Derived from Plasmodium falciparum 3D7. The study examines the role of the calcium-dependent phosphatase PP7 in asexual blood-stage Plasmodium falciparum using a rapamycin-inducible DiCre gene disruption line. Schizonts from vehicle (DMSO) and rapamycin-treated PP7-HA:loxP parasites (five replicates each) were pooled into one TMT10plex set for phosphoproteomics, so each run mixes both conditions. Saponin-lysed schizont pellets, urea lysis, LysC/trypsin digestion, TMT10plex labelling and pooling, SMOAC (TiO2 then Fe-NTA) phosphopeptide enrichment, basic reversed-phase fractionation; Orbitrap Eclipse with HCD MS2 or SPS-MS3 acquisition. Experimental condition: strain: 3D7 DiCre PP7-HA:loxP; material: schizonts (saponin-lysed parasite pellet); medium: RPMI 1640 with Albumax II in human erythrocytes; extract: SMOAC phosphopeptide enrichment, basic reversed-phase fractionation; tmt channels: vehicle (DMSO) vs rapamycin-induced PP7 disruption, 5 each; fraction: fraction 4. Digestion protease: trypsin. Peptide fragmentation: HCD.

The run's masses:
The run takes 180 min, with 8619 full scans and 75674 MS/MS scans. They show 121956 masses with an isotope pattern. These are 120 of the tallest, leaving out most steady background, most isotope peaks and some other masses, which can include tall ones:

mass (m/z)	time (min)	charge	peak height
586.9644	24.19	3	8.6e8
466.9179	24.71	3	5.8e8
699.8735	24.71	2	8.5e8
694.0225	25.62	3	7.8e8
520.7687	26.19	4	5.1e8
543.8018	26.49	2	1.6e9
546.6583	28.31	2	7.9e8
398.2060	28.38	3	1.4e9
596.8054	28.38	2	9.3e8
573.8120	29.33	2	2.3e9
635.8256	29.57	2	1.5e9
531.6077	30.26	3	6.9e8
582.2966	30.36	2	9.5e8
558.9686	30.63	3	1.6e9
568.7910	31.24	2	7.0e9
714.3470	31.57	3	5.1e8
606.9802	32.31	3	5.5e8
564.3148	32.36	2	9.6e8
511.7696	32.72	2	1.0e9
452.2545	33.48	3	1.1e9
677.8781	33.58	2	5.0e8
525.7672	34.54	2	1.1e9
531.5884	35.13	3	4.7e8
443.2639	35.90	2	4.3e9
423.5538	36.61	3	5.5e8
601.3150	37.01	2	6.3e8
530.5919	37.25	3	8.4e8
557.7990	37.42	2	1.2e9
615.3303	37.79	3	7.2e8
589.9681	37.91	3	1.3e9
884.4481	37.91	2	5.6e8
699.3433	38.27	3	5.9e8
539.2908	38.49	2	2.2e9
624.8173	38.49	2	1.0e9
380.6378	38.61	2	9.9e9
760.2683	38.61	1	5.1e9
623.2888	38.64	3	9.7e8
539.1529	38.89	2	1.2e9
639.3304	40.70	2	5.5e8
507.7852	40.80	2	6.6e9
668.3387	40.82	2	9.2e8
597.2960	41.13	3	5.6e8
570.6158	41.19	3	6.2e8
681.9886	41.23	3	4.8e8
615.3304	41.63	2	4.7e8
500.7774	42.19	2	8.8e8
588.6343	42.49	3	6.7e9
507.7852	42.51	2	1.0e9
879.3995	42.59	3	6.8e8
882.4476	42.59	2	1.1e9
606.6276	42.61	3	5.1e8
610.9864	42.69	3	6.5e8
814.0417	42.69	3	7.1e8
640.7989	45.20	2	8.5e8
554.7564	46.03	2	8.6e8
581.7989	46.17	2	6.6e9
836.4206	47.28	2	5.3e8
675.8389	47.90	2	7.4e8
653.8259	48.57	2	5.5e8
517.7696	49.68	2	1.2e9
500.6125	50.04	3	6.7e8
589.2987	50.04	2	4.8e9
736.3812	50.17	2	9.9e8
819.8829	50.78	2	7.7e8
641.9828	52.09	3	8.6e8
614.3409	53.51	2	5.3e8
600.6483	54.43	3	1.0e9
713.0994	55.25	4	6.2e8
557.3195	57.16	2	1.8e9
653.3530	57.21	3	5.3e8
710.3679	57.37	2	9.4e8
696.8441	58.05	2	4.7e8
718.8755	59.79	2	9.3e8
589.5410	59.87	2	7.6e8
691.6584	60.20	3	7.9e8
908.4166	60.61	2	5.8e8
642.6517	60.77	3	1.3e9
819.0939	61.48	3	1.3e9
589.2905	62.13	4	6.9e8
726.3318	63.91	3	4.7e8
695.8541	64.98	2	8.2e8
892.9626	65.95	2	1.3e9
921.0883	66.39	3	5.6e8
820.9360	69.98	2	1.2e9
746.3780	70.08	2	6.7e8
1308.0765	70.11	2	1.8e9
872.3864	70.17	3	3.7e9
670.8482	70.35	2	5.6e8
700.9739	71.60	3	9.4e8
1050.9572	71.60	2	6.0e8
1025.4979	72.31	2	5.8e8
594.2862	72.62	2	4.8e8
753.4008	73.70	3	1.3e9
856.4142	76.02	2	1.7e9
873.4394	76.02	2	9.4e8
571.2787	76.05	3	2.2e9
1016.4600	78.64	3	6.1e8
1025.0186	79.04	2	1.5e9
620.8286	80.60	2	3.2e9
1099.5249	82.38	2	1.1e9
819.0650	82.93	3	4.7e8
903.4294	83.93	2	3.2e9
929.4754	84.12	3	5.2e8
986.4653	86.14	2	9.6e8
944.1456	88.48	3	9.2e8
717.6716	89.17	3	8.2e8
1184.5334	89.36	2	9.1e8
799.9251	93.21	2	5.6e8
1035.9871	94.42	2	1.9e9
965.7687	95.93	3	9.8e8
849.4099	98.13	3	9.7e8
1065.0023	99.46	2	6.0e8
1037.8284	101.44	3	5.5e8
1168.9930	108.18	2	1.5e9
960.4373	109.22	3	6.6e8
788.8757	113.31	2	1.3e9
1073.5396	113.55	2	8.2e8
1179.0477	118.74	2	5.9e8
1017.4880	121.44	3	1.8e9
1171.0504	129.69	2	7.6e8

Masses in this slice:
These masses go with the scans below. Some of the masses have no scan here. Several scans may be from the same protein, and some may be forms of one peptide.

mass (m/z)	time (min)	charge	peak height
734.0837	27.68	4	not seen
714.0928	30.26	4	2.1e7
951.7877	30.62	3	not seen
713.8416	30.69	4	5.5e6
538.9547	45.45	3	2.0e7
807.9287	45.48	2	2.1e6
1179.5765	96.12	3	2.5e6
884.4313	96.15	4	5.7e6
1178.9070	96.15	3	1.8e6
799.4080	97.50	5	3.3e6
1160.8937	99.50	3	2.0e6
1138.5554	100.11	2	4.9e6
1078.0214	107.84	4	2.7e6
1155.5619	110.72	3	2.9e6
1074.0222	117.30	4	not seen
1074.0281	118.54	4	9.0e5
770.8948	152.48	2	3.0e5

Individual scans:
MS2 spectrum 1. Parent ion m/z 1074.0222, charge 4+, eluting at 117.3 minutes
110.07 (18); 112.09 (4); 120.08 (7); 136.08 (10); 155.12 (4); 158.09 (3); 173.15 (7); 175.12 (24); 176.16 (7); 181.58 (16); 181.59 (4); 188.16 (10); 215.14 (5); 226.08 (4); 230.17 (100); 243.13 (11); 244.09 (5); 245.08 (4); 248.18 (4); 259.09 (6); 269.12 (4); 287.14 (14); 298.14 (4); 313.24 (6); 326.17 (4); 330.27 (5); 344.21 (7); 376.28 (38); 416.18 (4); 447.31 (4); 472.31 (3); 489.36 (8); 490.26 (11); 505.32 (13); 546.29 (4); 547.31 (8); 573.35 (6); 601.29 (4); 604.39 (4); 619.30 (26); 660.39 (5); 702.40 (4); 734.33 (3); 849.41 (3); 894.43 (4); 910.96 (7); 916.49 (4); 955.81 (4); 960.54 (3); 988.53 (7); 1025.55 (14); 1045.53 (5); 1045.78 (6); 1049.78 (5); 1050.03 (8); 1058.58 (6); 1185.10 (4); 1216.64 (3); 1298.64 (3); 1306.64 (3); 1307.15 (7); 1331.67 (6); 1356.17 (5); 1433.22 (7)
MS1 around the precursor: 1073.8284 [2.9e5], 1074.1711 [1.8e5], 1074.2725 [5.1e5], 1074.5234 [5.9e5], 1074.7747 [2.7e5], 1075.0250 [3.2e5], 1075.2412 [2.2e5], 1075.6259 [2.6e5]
Fragment matches: 175.12 y1, 490.26 y4, 619.30 y5, 734.33 y6, 910.96 y13++, 287.14 b2, 416.18 b3, 988.53 b6, 1216.64 b8, 1331.67 b9, 158.09 y1-NH3, 601.29 y5-H2O, 1045.53 b16-H3PO4++, 960.54 a6, 573.35 int TNK(+229.16), 702.40 int ETNK(+229.16), 112.09 imm R-NH3, 120.08 imm F, 136.08 imm Y, 230.17 tag ion
Sequences that fit:
#1 (+42.01)-MLETNK(+229.16)VEDAT(+79.97)VNEYVERPEEFNK(+229.16)LDESVER 45%
#2 (+42.01)-MLETNK(+229.16)VEDATVNEY(+79.97)VERPEEFNK(+229.16)LDESVER 45%
Protein: Inorganic anion exchanger, inorganic anion antiporter (PF3D7_1471200, Q8IKC7)

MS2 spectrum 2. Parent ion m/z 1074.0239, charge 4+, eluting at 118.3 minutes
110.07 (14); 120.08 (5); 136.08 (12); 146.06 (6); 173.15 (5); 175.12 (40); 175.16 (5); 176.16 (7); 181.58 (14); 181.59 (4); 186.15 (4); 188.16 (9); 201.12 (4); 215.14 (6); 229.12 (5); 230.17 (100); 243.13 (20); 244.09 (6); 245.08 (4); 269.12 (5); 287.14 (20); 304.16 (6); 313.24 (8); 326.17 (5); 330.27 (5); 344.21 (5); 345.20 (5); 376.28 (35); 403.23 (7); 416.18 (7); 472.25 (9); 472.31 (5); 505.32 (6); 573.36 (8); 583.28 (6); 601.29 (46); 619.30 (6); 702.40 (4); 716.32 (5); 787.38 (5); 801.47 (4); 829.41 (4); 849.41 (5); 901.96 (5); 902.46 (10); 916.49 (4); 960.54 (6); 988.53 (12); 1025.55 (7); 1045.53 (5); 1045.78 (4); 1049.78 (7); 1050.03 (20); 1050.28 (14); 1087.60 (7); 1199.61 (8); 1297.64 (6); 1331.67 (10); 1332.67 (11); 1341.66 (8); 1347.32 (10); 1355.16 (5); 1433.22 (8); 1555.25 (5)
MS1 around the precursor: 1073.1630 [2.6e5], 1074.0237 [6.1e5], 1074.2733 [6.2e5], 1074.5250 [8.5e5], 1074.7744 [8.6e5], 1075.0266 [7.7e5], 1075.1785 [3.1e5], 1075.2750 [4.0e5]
Fragment matches: 175.12 y1, 304.16 y2, 403.23 y3, 287.14 b2, 416.18 b3, 988.53 b6, 1087.60 b7, 1331.67 b9, 472.25 y4-H3PO4, 601.29 y5-H3PO4, 716.32 y6-H3PO4, 829.41 y7-H3PO4, 901.96 y13-H3PO4++, 146.06 a1, 960.54 a6, 573.36 int TNK(+229.16), 702.40 int ETNK(+229.16), 120.08 imm F, 136.08 imm Y, 230.17 tag ion, 902.46 y13-H3PO4++ isotope, 1332.67 b9 isotope
Sequences that fit:
#1 (+42.01)-MLETNK(+229.16)VEDATVNEYVERPEEFNK(+229.16)LDES(+79.97)VER 90%
Protein: Inorganic anion exchanger, inorganic anion antiporter (PF3D7_1471200, Q8IKC7)

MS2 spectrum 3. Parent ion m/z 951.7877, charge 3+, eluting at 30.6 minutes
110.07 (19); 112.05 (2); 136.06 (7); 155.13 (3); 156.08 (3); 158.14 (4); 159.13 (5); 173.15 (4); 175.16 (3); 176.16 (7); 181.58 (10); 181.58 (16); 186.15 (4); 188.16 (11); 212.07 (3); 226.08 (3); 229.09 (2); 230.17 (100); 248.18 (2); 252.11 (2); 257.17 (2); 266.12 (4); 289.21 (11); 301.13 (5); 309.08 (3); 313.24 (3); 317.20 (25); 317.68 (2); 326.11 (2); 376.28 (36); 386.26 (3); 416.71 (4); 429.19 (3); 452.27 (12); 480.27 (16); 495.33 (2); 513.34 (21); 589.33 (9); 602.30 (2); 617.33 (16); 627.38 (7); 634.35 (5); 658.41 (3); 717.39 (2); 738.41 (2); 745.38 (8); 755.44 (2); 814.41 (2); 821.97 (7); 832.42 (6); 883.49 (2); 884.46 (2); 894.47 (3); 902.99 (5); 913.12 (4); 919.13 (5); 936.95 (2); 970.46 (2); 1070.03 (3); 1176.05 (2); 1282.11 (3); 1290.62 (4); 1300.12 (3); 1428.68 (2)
Fragment matches: 376.28 y1, 513.34 y2, 257.17 y2++, 627.38 y3, 755.44 y4, 883.49 y5, 317.20 b1, 480.27 b2, 617.33 b3, 745.38 b4, 832.42 b5, 416.71 b5++, 495.33 y2-H2O, 738.41 y4-NH3, 814.41 b5-H2O, 289.21 a1, 452.27 a2, 589.33 a3, 717.39 a4, 252.11 int NH, 266.12 int HQ, 301.13 int YH, 429.19 int YHQ, 110.07 imm H, 230.17 tag ion
Sequences that fit:
#1 (+229.16)-SYHQSSS(+79.97)LRQNEENQQNHK(+229.16) via the M+1 peak 45%
#2 (+229.16)-SYHQSS(+79.97)SLRQNEENQQNHK(+229.16) via the M+1 peak 40%
#3 (+229.16)-SYHQSS(+79.97)SLRQNEEN(+0.98)QQNHK(+229.16) 5%
Protein: Uncharacterized protein (PF3D7_1461100, Q8IKM1)

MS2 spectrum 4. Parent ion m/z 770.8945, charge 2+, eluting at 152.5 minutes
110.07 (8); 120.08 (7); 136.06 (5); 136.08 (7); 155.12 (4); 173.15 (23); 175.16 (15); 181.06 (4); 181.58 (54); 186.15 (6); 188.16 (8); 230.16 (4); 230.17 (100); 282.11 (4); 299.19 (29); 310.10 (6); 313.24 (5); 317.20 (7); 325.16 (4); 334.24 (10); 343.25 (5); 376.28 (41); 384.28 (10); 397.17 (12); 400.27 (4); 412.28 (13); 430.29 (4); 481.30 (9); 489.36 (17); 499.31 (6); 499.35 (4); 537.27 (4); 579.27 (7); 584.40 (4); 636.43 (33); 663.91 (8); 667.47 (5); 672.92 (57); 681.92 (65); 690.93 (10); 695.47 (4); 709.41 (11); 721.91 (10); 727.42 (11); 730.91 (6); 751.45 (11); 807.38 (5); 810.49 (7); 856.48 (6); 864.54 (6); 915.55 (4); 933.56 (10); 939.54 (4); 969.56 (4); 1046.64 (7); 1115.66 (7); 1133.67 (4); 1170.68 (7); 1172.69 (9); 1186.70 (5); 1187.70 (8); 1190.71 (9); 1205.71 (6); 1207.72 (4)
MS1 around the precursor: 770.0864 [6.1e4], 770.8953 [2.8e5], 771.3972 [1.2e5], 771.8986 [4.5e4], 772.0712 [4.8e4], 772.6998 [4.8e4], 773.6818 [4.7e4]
Fragment matches: 376.28 y1, 489.36 y2, 636.43 y3, 751.45 y4, 864.54 y5, 397.17 b1, 933.56 y6-H3PO4, 1046.64 y7-H3PO4, 412.28 b2-H3PO4, 579.27 b3-H3PO4, 807.38 b5-H3PO4, 721.91 precursor-H3PO4++, 120.08 imm F, 230.17 tag ion
Sequences that fit:
#1 (+229.16)-S(+79.97)IS(+79.97)LDFIK(+229.16) 99%
Protein: Uncharacterized protein (PF3D7_1461100, Q8IKM1)

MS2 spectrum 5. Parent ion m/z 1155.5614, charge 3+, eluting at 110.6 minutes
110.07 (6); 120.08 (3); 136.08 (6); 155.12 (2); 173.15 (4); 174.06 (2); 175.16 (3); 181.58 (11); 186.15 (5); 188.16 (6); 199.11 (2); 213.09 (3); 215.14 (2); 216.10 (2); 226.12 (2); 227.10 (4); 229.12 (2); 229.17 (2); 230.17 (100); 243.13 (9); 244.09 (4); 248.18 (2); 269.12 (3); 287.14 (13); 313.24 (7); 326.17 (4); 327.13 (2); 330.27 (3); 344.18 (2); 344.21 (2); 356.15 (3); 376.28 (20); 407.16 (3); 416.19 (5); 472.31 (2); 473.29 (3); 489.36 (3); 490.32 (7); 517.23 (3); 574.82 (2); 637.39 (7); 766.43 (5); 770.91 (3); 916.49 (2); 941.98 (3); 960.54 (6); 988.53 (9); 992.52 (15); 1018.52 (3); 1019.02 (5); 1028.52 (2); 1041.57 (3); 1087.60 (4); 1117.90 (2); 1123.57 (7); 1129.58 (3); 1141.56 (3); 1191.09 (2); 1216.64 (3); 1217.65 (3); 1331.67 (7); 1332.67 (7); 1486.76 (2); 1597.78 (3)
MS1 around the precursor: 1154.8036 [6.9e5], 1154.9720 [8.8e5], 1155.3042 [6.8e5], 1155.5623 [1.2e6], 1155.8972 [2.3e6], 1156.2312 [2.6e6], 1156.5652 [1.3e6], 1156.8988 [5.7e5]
Compared with scan 2, this peptide measures about 828.40 Da lighter. The peaks in common include that scan's b2, b3, b6, b7 and b9.
Fragment matches: 376.28 y1, 490.32 y2, 637.39 y3, 766.43 y4, 992.52 y6, 574.82 y7++, 174.06 b1, 287.14 b2, 416.19 b3, 517.23 b4, 988.53 b6, 1087.60 b7, 1216.64 b8, 1331.67 b9, 472.31 y2-H2O, 473.29 y2-NH3, 1018.52 y15-H3PO4++, 960.54 a6, 326.17 int LET-H2O, 344.18 int LET, 356.15 int PEE, 407.16 int NEY, 120.08 imm F, 136.08 imm Y, 230.17 tag ion, 1019.02 y15-H3PO4++ isotope, 1217.65 b8 isotope, 1332.67 b9 isotope
Sequences that fit:
#1 (+42.01)-MLETNK(+229.16)VEDAT(+79.97)VNEYVERPEEFNK(+229.16) 90%
#2 (+42.01)-MLETNK(+229.16)VEDATVNEY(+79.97)VERPEEFNK(+229.16) 5%
Protein: Inorganic anion exchanger, inorganic anion antiporter (PF3D7_1471200, Q8IKC7)

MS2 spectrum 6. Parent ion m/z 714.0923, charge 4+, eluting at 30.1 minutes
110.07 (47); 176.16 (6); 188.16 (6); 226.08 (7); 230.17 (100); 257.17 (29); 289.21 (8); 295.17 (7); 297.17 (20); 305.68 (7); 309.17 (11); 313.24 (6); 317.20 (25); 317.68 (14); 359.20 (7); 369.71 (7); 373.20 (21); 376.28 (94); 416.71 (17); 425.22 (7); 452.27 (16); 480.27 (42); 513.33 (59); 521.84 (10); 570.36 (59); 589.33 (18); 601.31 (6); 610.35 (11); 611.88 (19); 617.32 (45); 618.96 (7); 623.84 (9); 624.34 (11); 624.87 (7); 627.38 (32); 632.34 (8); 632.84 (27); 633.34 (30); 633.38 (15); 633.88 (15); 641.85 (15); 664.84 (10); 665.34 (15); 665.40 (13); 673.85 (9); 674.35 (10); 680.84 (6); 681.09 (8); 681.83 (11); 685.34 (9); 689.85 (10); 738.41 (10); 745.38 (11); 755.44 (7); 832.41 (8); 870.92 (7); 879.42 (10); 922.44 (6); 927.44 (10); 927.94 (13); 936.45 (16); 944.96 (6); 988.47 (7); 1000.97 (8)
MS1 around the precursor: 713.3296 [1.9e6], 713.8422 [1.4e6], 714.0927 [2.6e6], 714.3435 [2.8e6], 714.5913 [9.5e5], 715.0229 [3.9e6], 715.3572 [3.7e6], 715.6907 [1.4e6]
Fragment matches: 376.28 y1, 513.33 y2, 257.17 y2++, 627.38 y3, 755.44 y4, 295.17 y5+++, 685.34 y9++, 317.20 b1, 480.27 b2, 617.32 b3, 309.17 b3++, 745.38 b4, 373.20 b4++, 832.41 b5, 416.71 b5++, 610.35 y3-NH3, 305.68 y3-NH3++, 738.41 y4-NH3, 369.71 y4-NH3++, 988.47 b7-H3PO4, 879.42 b13-H3PO4++, 936.45 b14-H3PO4++, 289.21 a1, 452.27 a2, 589.33 a3, 110.07 imm H, 230.17 tag ion
Sequences that fit:
#1 (+229.16)-SYHQSSS(+79.97)LRQNEENQQNHK(+229.16) via the M+1 peak 60%
#2 (+229.16)-SYHQSS(+79.97)SLRQNEENQQNHK(+229.16) via the M+1 peak 35%
Protein: Uncharacterized protein (PF3D7_1461100, Q8IKM1)

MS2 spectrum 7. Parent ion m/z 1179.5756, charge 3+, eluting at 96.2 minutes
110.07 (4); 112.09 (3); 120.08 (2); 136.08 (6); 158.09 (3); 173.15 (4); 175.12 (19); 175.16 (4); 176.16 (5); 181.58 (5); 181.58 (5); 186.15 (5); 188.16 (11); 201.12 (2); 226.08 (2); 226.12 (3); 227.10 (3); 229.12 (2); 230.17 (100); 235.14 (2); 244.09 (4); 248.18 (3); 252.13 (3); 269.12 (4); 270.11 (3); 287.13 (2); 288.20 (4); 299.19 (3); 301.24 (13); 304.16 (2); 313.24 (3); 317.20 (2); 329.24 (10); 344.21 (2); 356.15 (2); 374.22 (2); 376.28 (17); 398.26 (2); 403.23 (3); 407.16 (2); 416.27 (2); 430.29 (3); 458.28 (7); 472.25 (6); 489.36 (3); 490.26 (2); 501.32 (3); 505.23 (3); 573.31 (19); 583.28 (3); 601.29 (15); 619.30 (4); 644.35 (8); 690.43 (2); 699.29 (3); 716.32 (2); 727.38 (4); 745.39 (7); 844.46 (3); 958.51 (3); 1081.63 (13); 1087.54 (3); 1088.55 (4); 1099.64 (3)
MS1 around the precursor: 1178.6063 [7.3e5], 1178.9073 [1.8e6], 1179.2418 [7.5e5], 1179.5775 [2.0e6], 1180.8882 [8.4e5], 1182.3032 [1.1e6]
Fragment matches: 175.12 y1, 304.16 y2, 403.23 y3, 329.24 b1, 458.28 b2, 573.31 b3, 644.35 b4, 745.39 b5, 844.46 b6, 958.51 b7, 1087.54 b8, 158.09 y1-NH3, 287.13 y2-NH3, 472.25 y4-H3PO4, 601.29 y5-H3PO4, 716.32 y6-H3PO4, 727.38 b5-H2O, 301.24 a1, 430.29 a2, 356.15 int PEE, 407.16 int NEY, 112.09 imm R-NH3, 120.08 imm F, 136.08 imm Y, 230.17 tag ion, 1088.55 b8 isotope
Sequences that fit:
#1 (+229.16)-VEDATVNEYVERPEEFNK(+229.16)LDES(+79.97)VER via the M+2 peak 85%
#2 (+229.16)-VEDATVNEY(+79.97)VERPEEFNK(+229.16)LDESVER via the M+2 peak 10%
Protein: Inorganic anion exchanger, inorganic anion antiporter (PF3D7_1471200, Q8IKC7)

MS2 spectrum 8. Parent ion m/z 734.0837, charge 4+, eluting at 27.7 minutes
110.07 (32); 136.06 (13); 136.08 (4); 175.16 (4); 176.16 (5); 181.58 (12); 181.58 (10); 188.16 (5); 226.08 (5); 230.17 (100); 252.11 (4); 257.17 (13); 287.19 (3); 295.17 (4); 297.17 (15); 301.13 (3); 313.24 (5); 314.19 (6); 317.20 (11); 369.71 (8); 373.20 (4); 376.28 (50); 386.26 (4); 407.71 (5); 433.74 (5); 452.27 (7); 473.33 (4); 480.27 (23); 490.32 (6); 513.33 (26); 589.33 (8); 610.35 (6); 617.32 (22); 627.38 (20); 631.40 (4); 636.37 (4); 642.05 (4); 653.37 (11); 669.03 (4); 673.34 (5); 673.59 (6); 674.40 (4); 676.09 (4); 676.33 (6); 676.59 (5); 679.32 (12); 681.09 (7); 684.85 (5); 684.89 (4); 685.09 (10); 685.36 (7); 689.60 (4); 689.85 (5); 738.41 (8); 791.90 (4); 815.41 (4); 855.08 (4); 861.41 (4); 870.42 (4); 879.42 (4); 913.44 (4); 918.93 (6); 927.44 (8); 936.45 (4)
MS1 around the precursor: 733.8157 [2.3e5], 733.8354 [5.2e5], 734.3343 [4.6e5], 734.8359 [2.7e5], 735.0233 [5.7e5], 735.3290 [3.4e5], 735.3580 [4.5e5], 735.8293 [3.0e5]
Fragment matches: 376.28 y1, 513.33 y2, 257.17 y2++, 627.38 y3, 314.19 y3++, 295.17 y5+++, 317.20 b1, 480.27 b2, 617.32 b3, 373.20 b4++, 610.35 y3-NH3, 738.41 y4-NH3, 369.71 y4-NH3++, 433.74 y5-NH3++, 676.33 y9-H2O++, 407.71 b5-H3PO4++, 452.27 a2, 589.33 a3, 252.11 int NH, 301.13 int YH, 110.07 imm H, 136.08 imm Y, 230.17 tag ion
Sequences that fit:
#1 (+229.16)-SYHQS(+79.97)SS(+79.97)LRQNEENQQNHK(+229.16) via the M+1 peak 45%
#2 (+229.16)-SYHQS(+79.97)S(+79.97)SLRQNEENQQNHK(+229.16) via the M+1 peak 40%
#3 something unlisted 15%
Protein: Uncharacterized protein (PF3D7_1461100, Q8IKM1)

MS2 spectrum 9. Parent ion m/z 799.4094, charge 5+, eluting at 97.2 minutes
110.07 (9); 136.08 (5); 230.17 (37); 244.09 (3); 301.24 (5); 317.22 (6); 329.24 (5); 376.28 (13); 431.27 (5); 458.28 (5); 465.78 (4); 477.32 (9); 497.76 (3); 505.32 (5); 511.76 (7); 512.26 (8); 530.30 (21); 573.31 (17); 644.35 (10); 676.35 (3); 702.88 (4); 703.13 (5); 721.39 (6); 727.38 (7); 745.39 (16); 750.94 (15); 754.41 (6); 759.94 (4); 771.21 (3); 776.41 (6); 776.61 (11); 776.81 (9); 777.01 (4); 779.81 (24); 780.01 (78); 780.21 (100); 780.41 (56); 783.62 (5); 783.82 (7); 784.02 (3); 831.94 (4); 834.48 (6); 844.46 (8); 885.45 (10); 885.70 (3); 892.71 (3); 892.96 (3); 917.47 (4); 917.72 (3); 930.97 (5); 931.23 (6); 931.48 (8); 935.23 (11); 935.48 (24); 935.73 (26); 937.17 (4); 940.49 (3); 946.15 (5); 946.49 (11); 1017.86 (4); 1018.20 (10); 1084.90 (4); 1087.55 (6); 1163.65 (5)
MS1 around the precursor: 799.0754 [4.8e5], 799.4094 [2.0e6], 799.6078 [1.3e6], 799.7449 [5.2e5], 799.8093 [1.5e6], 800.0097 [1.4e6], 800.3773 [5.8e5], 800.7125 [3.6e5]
Fragment matches: 376.28 y1, 477.32 y2, 317.22 y3++, 431.27 y5++, 329.24 b1, 458.28 b2, 573.31 b3, 644.35 b4, 745.39 b5, 844.46 b6, 1087.55 b8, 946.15 b20+++, 465.78 y6-H3PO4++, 530.30 y7-H3PO4++, 727.38 b5-H2O, 940.49 b7-H2O, 301.24 a1, 779.81 precursor-H3PO4^5, 136.08 imm Y, 230.17 tag ion, 780.01 precursor-H3PO4^5 isotope, 780.21 precursor-H3PO4^5 2nd isotope, 780.41 precursor-H3PO4^5 3rd isotope, 946.49 b20+++ isotope
Sequences that fit:
#1 (+229.16)-VEDATVNEYVERPEEFNK(+229.16)LDES(+79.97)VERTK(+229.16) 98%
Protein: Inorganic anion exchanger, inorganic anion antiporter (PF3D7_1471200, Q8IKC7)

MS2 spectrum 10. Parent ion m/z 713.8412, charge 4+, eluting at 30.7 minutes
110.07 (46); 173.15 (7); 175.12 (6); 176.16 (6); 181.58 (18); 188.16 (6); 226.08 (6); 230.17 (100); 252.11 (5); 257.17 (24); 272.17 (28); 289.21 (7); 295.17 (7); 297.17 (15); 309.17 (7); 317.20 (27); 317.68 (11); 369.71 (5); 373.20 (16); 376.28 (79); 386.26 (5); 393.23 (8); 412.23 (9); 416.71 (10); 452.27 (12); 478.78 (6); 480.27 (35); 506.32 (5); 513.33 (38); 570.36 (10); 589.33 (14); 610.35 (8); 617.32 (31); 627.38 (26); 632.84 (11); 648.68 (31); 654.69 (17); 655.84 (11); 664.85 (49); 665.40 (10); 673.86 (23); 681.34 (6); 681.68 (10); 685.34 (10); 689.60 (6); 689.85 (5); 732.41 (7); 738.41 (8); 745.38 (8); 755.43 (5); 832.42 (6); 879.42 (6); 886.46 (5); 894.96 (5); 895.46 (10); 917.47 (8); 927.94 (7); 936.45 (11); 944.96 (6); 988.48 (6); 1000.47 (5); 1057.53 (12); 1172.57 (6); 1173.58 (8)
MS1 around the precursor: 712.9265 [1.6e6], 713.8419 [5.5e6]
Fragment matches: 376.28 y1, 513.33 y2, 257.17 y2++, 627.38 y3, 755.43 y4, 295.17 y5+++, 685.34 y9++, 317.20 b1, 480.27 b2, 617.32 b3, 309.17 b3++, 745.38 b4, 373.20 b4++, 832.42 b5, 416.71 b5++, 610.35 y3-NH3, 738.41 y4-NH3, 369.71 y4-NH3++, 988.48 b7-H3PO4, 879.42 b13-H3PO4++, 936.45 b14-H3PO4++, 1000.47 b15-H3PO4++, 289.21 a1, 452.27 a2, 589.33 a3, 252.11 int NH, 110.07 imm H, 230.17 tag ion
Sequences that fit:
#1 (+229.16)-SYHQSSS(+79.97)LRQNEENQQNHK(+229.16) 55%
#2 (+229.16)-SYHQSS(+79.97)SLRQNEENQQNHK(+229.16) 40%
Protein: Uncharacterized protein (PF3D7_1461100, Q8IKM1)

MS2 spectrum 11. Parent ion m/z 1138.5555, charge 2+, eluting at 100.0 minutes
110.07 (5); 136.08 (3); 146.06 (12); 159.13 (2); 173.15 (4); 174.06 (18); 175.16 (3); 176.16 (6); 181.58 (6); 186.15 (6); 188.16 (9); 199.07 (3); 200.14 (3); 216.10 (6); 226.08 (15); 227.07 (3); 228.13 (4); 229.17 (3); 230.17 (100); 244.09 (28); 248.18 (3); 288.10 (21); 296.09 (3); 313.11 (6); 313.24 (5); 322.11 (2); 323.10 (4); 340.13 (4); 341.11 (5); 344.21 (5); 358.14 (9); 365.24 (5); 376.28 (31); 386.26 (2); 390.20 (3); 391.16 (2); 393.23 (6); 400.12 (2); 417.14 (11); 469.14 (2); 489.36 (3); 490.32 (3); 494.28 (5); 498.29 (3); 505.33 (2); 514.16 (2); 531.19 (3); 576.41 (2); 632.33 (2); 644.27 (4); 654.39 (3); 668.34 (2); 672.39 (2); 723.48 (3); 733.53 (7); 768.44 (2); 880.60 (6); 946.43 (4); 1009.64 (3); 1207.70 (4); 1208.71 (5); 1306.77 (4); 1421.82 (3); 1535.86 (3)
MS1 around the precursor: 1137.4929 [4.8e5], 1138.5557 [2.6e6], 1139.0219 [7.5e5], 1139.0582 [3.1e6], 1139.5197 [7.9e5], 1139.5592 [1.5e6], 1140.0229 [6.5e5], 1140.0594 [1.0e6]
Fragment matches: 376.28 y1, 733.53 y2, 880.60 y3, 1009.64 y4, 174.06 b1, 288.10 b2, 417.14 b3, 531.19 b4, 644.27 b5, 1207.70 y6-H3PO4, 1306.77 y7-H3PO4, 400.12 b3-NH3, 514.16 b4-NH3, 146.06 a1, 340.13 int NEN-H2O, 358.14 int NEN, 230.17 tag ion, 1208.71 y6-H3PO4 isotope
Sequences that fit:
#1 (+42.01)-MNENLNNVS(+79.97)EEFK(+229.16)K(+229.16) 99%
Protein: Uncharacterized protein (PF3D7_1461100, Q8IKM1)

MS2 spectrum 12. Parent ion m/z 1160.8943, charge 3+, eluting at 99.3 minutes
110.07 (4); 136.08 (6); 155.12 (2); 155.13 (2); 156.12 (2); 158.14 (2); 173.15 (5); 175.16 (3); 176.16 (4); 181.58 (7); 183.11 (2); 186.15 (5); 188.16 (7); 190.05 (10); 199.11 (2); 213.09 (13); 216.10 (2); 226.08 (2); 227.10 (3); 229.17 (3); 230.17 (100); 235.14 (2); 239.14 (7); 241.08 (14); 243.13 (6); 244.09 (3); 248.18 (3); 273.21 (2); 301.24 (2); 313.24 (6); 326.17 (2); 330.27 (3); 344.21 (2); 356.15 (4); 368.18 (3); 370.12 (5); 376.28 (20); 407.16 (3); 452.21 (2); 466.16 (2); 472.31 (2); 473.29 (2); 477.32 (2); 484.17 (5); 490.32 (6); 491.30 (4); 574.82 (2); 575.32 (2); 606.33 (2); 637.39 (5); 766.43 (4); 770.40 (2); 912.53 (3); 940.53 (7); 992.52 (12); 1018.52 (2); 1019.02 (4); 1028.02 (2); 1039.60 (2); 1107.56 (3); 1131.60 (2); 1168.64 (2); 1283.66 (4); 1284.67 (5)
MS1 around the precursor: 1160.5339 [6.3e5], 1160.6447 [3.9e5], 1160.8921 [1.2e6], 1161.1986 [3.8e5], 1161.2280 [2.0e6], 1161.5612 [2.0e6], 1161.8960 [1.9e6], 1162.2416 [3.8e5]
Compared with scan 5, the neutral mass is about 16.00 Da heavier. The peaks in common include that scan's y1, y2, y3, y4, y6 and y7++. Shifted by that mass: that scan's b1 to 190.05.
Fragment matches: 376.28 y1, 490.32 y2, 637.39 y3, 766.43 y4, 992.52 y6, 574.82 y7++, 770.40 y10++, 190.05 b1, 472.31 y2-H2O, 473.29 y2-NH3, 1131.60 y7-NH3, 1018.52 y15-H3PO4++, 239.14 b2-CH4SO, 368.18 b3-CH4SO, 940.53 b6-CH4SO, 1039.60 b7-CH4SO, 1168.64 b8-CH4SO, 1283.66 b9-CH4SO, 356.15 int PEE, 407.16 int NEY, 136.08 imm Y, 230.17 tag ion, 575.32 y7++ isotope, 1019.02 y15-H3PO4++ isotope, 1284.67 b9-CH4SO isotope
Sequences that fit:
#1 (+42.01)-M(+15.99)LETNK(+229.16)VEDAT(+79.97)VNEYVERPEEFNK(+229.16) 75%
#2 (+42.01)-M(+15.99)LET(+79.97)NK(+229.16)VEDATVNEYVERPEEFNK(+229.16) 10%
Protein: Inorganic anion exchanger, inorganic anion antiporter (PF3D7_1471200, Q8IKC7)

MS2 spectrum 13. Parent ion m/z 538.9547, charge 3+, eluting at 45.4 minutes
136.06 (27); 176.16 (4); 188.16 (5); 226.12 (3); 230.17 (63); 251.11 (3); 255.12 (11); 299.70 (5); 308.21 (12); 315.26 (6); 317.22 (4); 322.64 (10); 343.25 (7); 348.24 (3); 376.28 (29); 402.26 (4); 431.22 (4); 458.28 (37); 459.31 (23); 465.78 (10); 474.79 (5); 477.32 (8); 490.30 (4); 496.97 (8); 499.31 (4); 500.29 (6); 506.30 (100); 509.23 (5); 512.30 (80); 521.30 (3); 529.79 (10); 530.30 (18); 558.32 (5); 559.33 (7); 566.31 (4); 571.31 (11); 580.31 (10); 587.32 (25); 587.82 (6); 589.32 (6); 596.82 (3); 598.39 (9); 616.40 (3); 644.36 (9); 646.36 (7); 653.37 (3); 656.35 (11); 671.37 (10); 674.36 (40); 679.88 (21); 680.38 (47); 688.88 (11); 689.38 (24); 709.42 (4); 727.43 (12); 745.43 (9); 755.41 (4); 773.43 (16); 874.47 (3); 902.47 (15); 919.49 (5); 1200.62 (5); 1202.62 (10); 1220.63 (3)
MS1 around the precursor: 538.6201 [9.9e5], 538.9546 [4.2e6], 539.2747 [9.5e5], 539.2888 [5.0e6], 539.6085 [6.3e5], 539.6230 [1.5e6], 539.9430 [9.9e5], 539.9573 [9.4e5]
Fragment matches: 376.28 y1, 343.25 b1, 458.28 b2, 587.32 b3, 674.36 b4, 773.43 b5, 902.47 b6, 529.79 b7++, 459.31 y2-H3PO4, 308.21 y3-H3PO4++, 465.78 y6-H3PO4++, 530.30 y7-H3PO4++, 587.82 y8-H3PO4++, 656.35 b4-H2O, 755.41 b5-H2O, 571.31 b8-H3PO4++, 315.26 a1, 559.33 a3, 646.36 a4, 745.43 a5, 874.47 a6, 506.30 precursor-H3PO4+++, 230.17 tag ion
Sequences that fit:
#1 (+229.16)-LDESVERT(+79.97)K(+229.16) 98%
Protein: Inorganic anion exchanger, inorganic anion antiporter (PF3D7_1471200, Q8IKC7)

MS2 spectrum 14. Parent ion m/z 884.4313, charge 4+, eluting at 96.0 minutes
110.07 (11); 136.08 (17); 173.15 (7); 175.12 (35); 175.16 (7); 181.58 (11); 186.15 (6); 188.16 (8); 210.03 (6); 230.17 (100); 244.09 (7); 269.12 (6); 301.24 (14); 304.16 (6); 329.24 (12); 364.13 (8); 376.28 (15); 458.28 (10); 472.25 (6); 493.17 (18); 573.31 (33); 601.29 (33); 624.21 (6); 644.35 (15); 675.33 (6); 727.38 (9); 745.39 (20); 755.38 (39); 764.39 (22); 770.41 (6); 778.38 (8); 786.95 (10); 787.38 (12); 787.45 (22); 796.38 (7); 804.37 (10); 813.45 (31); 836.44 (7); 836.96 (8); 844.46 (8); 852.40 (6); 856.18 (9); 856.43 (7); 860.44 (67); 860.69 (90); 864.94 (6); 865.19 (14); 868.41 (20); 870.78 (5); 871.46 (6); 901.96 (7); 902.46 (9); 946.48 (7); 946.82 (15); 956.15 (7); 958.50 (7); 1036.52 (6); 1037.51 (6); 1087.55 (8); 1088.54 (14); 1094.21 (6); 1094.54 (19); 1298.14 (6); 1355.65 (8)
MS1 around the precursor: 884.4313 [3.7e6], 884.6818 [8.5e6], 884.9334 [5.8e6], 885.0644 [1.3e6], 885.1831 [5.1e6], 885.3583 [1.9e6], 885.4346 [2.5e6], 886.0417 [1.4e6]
Against scan 9, the neutral mass is about 458.31 Da lighter. The peaks in common include that scan's b1, b2, b3, b4, b5, b6 and b8.
Fragment matches: 175.12 y1, 304.16 y2, 329.24 b1, 458.28 b2, 573.31 b3, 644.35 b4, 745.39 b5, 844.46 b6, 958.50 b7, 1087.55 b8, 472.25 y4-H3PO4, 601.29 y5-H3PO4, 901.96 y13-H3PO4++, 727.38 b5-H2O, 301.24 a1, 136.08 imm Y, 230.17 tag ion, 902.46 y13-H3PO4++ isotope
Sequences that fit:
#1 (+229.16)-VEDATVNEYVERPEEFNK(+229.16)LDES(+79.97)VER 99%
Protein: Inorganic anion exchanger, inorganic anion antiporter (PF3D7_1471200, Q8IKC7)

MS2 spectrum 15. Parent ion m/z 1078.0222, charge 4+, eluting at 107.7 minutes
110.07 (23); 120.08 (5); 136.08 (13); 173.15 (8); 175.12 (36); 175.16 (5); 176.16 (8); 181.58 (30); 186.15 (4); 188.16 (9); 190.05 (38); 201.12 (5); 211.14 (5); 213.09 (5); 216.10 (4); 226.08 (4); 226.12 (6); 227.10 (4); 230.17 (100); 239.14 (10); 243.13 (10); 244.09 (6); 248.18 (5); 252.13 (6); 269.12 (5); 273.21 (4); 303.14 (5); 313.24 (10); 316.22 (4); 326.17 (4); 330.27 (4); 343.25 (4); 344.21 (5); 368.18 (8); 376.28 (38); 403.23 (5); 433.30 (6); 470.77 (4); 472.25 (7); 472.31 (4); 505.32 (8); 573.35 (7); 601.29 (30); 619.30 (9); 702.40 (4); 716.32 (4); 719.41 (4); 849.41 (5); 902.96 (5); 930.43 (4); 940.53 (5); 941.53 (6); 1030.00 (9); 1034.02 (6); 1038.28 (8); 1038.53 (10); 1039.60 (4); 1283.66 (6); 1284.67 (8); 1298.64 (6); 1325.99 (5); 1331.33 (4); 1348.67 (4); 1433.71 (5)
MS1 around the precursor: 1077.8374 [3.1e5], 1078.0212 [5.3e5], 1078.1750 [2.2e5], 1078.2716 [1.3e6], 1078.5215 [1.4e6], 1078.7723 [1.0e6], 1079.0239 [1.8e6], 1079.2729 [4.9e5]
Against scan 2, the neutral mass is about 15.99 Da heavier. The peaks in common include scan 2's y1 and y3. Shifted by that mass: that scan's b2 to 303.14.
Fragment matches: 175.12 y1, 403.23 y3, 190.05 b1, 303.14 b2, 472.25 y4-H3PO4, 601.29 y5-H3PO4, 716.32 y6-H3PO4, 239.14 b2-CH4SO, 368.18 b3-CH4SO, 940.53 b6-CH4SO, 1039.60 b7-CH4SO, 573.35 int TNK(+229.16), 702.40 int ETNK(+229.16), 120.08 imm F, 136.08 imm Y, 230.17 tag ion, 941.53 b6-CH4SO isotope
Sequences that fit:
#1 (+42.01)-M(+15.99)LETNK(+229.16)VEDATVNEYVERPEEFNK(+229.16)LDES(+79.97)VER 65%
#2 (+42.01)-M(+15.99)LET(+79.97)NK(+229.16)VEDATVNEYVERPEEFNK(+229.16)LDESVER 10%
#3 (+42.01)-M(+15.99)LETNK(+229.16)VEDATVNEY(+79.97)VERPEEFNK(+229.16)LDESVER 5%
#4 something unlisted 20%
Protein: Inorganic anion exchanger, inorganic anion antiporter (PF3D7_1471200, Q8IKC7)

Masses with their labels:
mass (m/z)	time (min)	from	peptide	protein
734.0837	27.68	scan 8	(+229.16)-SYHQS(+79.97)SS(+79.97)LRQNEENQQNHK(+229.16) via the M+1 peak (site uncertain)	Uncharacterized protein (Q8IKM1)
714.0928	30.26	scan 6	(+229.16)-SYHQSSS(+79.97)LRQNEENQQNHK(+229.16) via the M+1 peak (site uncertain)	Uncharacterized protein (Q8IKM1)
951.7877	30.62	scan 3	(+229.16)-SYHQSSS(+79.97)LRQNEENQQNHK(+229.16) via the M+1 peak (modification uncertain)	Uncharacterized protein (Q8IKM1)
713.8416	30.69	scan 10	(+229.16)-SYHQSSS(+79.97)LRQNEENQQNHK(+229.16) (site uncertain)	Uncharacterized protein (Q8IKM1)
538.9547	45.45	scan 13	(+229.16)-LDESVERT(+79.97)K(+229.16)	Inorganic anion exchanger, inorganic anion antiporter (Q8IKC7)
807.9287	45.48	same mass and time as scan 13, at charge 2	(+229.16)-LDESVERT(+79.97)K(+229.16)	Inorganic anion exchanger, inorganic anion antiporter (Q8IKC7)
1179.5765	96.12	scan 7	(+229.16)-VEDATVNEYVERPEEFNK(+229.16)LDES(+79.97)VER via the M+2 peak (site uncertain)	Inorganic anion exchanger, inorganic anion antiporter (Q8IKC7)
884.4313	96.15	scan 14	(+229.16)-VEDATVNEYVERPEEFNK(+229.16)LDES(+79.97)VER	Inorganic anion exchanger, inorganic anion antiporter (Q8IKC7)
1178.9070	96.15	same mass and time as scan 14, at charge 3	(+229.16)-VEDATVNEYVERPEEFNK(+229.16)LDES(+79.97)VER	Inorganic anion exchanger, inorganic anion antiporter (Q8IKC7)
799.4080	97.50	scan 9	(+229.16)-VEDATVNEYVERPEEFNK(+229.16)LDES(+79.97)VERTK(+229.16)	Inorganic anion exchanger, inorganic anion antiporter (Q8IKC7)
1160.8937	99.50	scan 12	(+42.01)-M(+15.99)LETNK(+229.16)VEDAT(+79.97)VNEYVERPEEFNK(+229.16) (site uncertain)	Inorganic anion exchanger, inorganic anion antiporter (Q8IKC7)
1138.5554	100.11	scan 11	(+42.01)-MNENLNNVS(+79.97)EEFK(+229.16)K(+229.16)	Uncharacterized protein (Q8IKM1)
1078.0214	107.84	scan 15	(+42.01)-M(+15.99)LETNK(+229.16)VEDATVNEYVERPEEFNK(+229.16)LDES(+79.97)VER (site uncertain)	Inorganic anion exchanger, inorganic anion antiporter (Q8IKC7)
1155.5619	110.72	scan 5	(+42.01)-MLETNK(+229.16)VEDAT(+79.97)VNEYVERPEEFNK(+229.16) (site uncertain)	Inorganic anion exchanger, inorganic anion antiporter (Q8IKC7)
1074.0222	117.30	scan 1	(+42.01)-MLETNK(+229.16)VEDAT(+79.97)VNEYVERPEEFNK(+229.16)LDESVER (site uncertain)	Inorganic anion exchanger, inorganic anion antiporter (Q8IKC7)
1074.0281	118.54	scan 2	(+42.01)-MLETNK(+229.16)VEDATVNEYVERPEEFNK(+229.16)LDES(+79.97)VER	Inorganic anion exchanger, inorganic anion antiporter (Q8IKC7)
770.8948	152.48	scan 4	(+229.16)-S(+79.97)IS(+79.97)LDFIK(+229.16)	Uncharacterized protein (Q8IKM1)

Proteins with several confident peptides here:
- Scans 1, 2, 5, 7, 9, 12, 13, 14 and 15: 5 peptides of Inorganic anion exchanger, inorganic anion antiporter (PF3D7_1471200, Q8IKC7). These scans cover residues 1-33 of its 664 residues.
- Scans 3, 4, 6, 8, 10 and 11: 3 peptides of Uncharacterized protein (PF3D7_1461100, Q8IKM1). These scans cover residues 1-14, 509-516 and 643-661 of its 825 residues.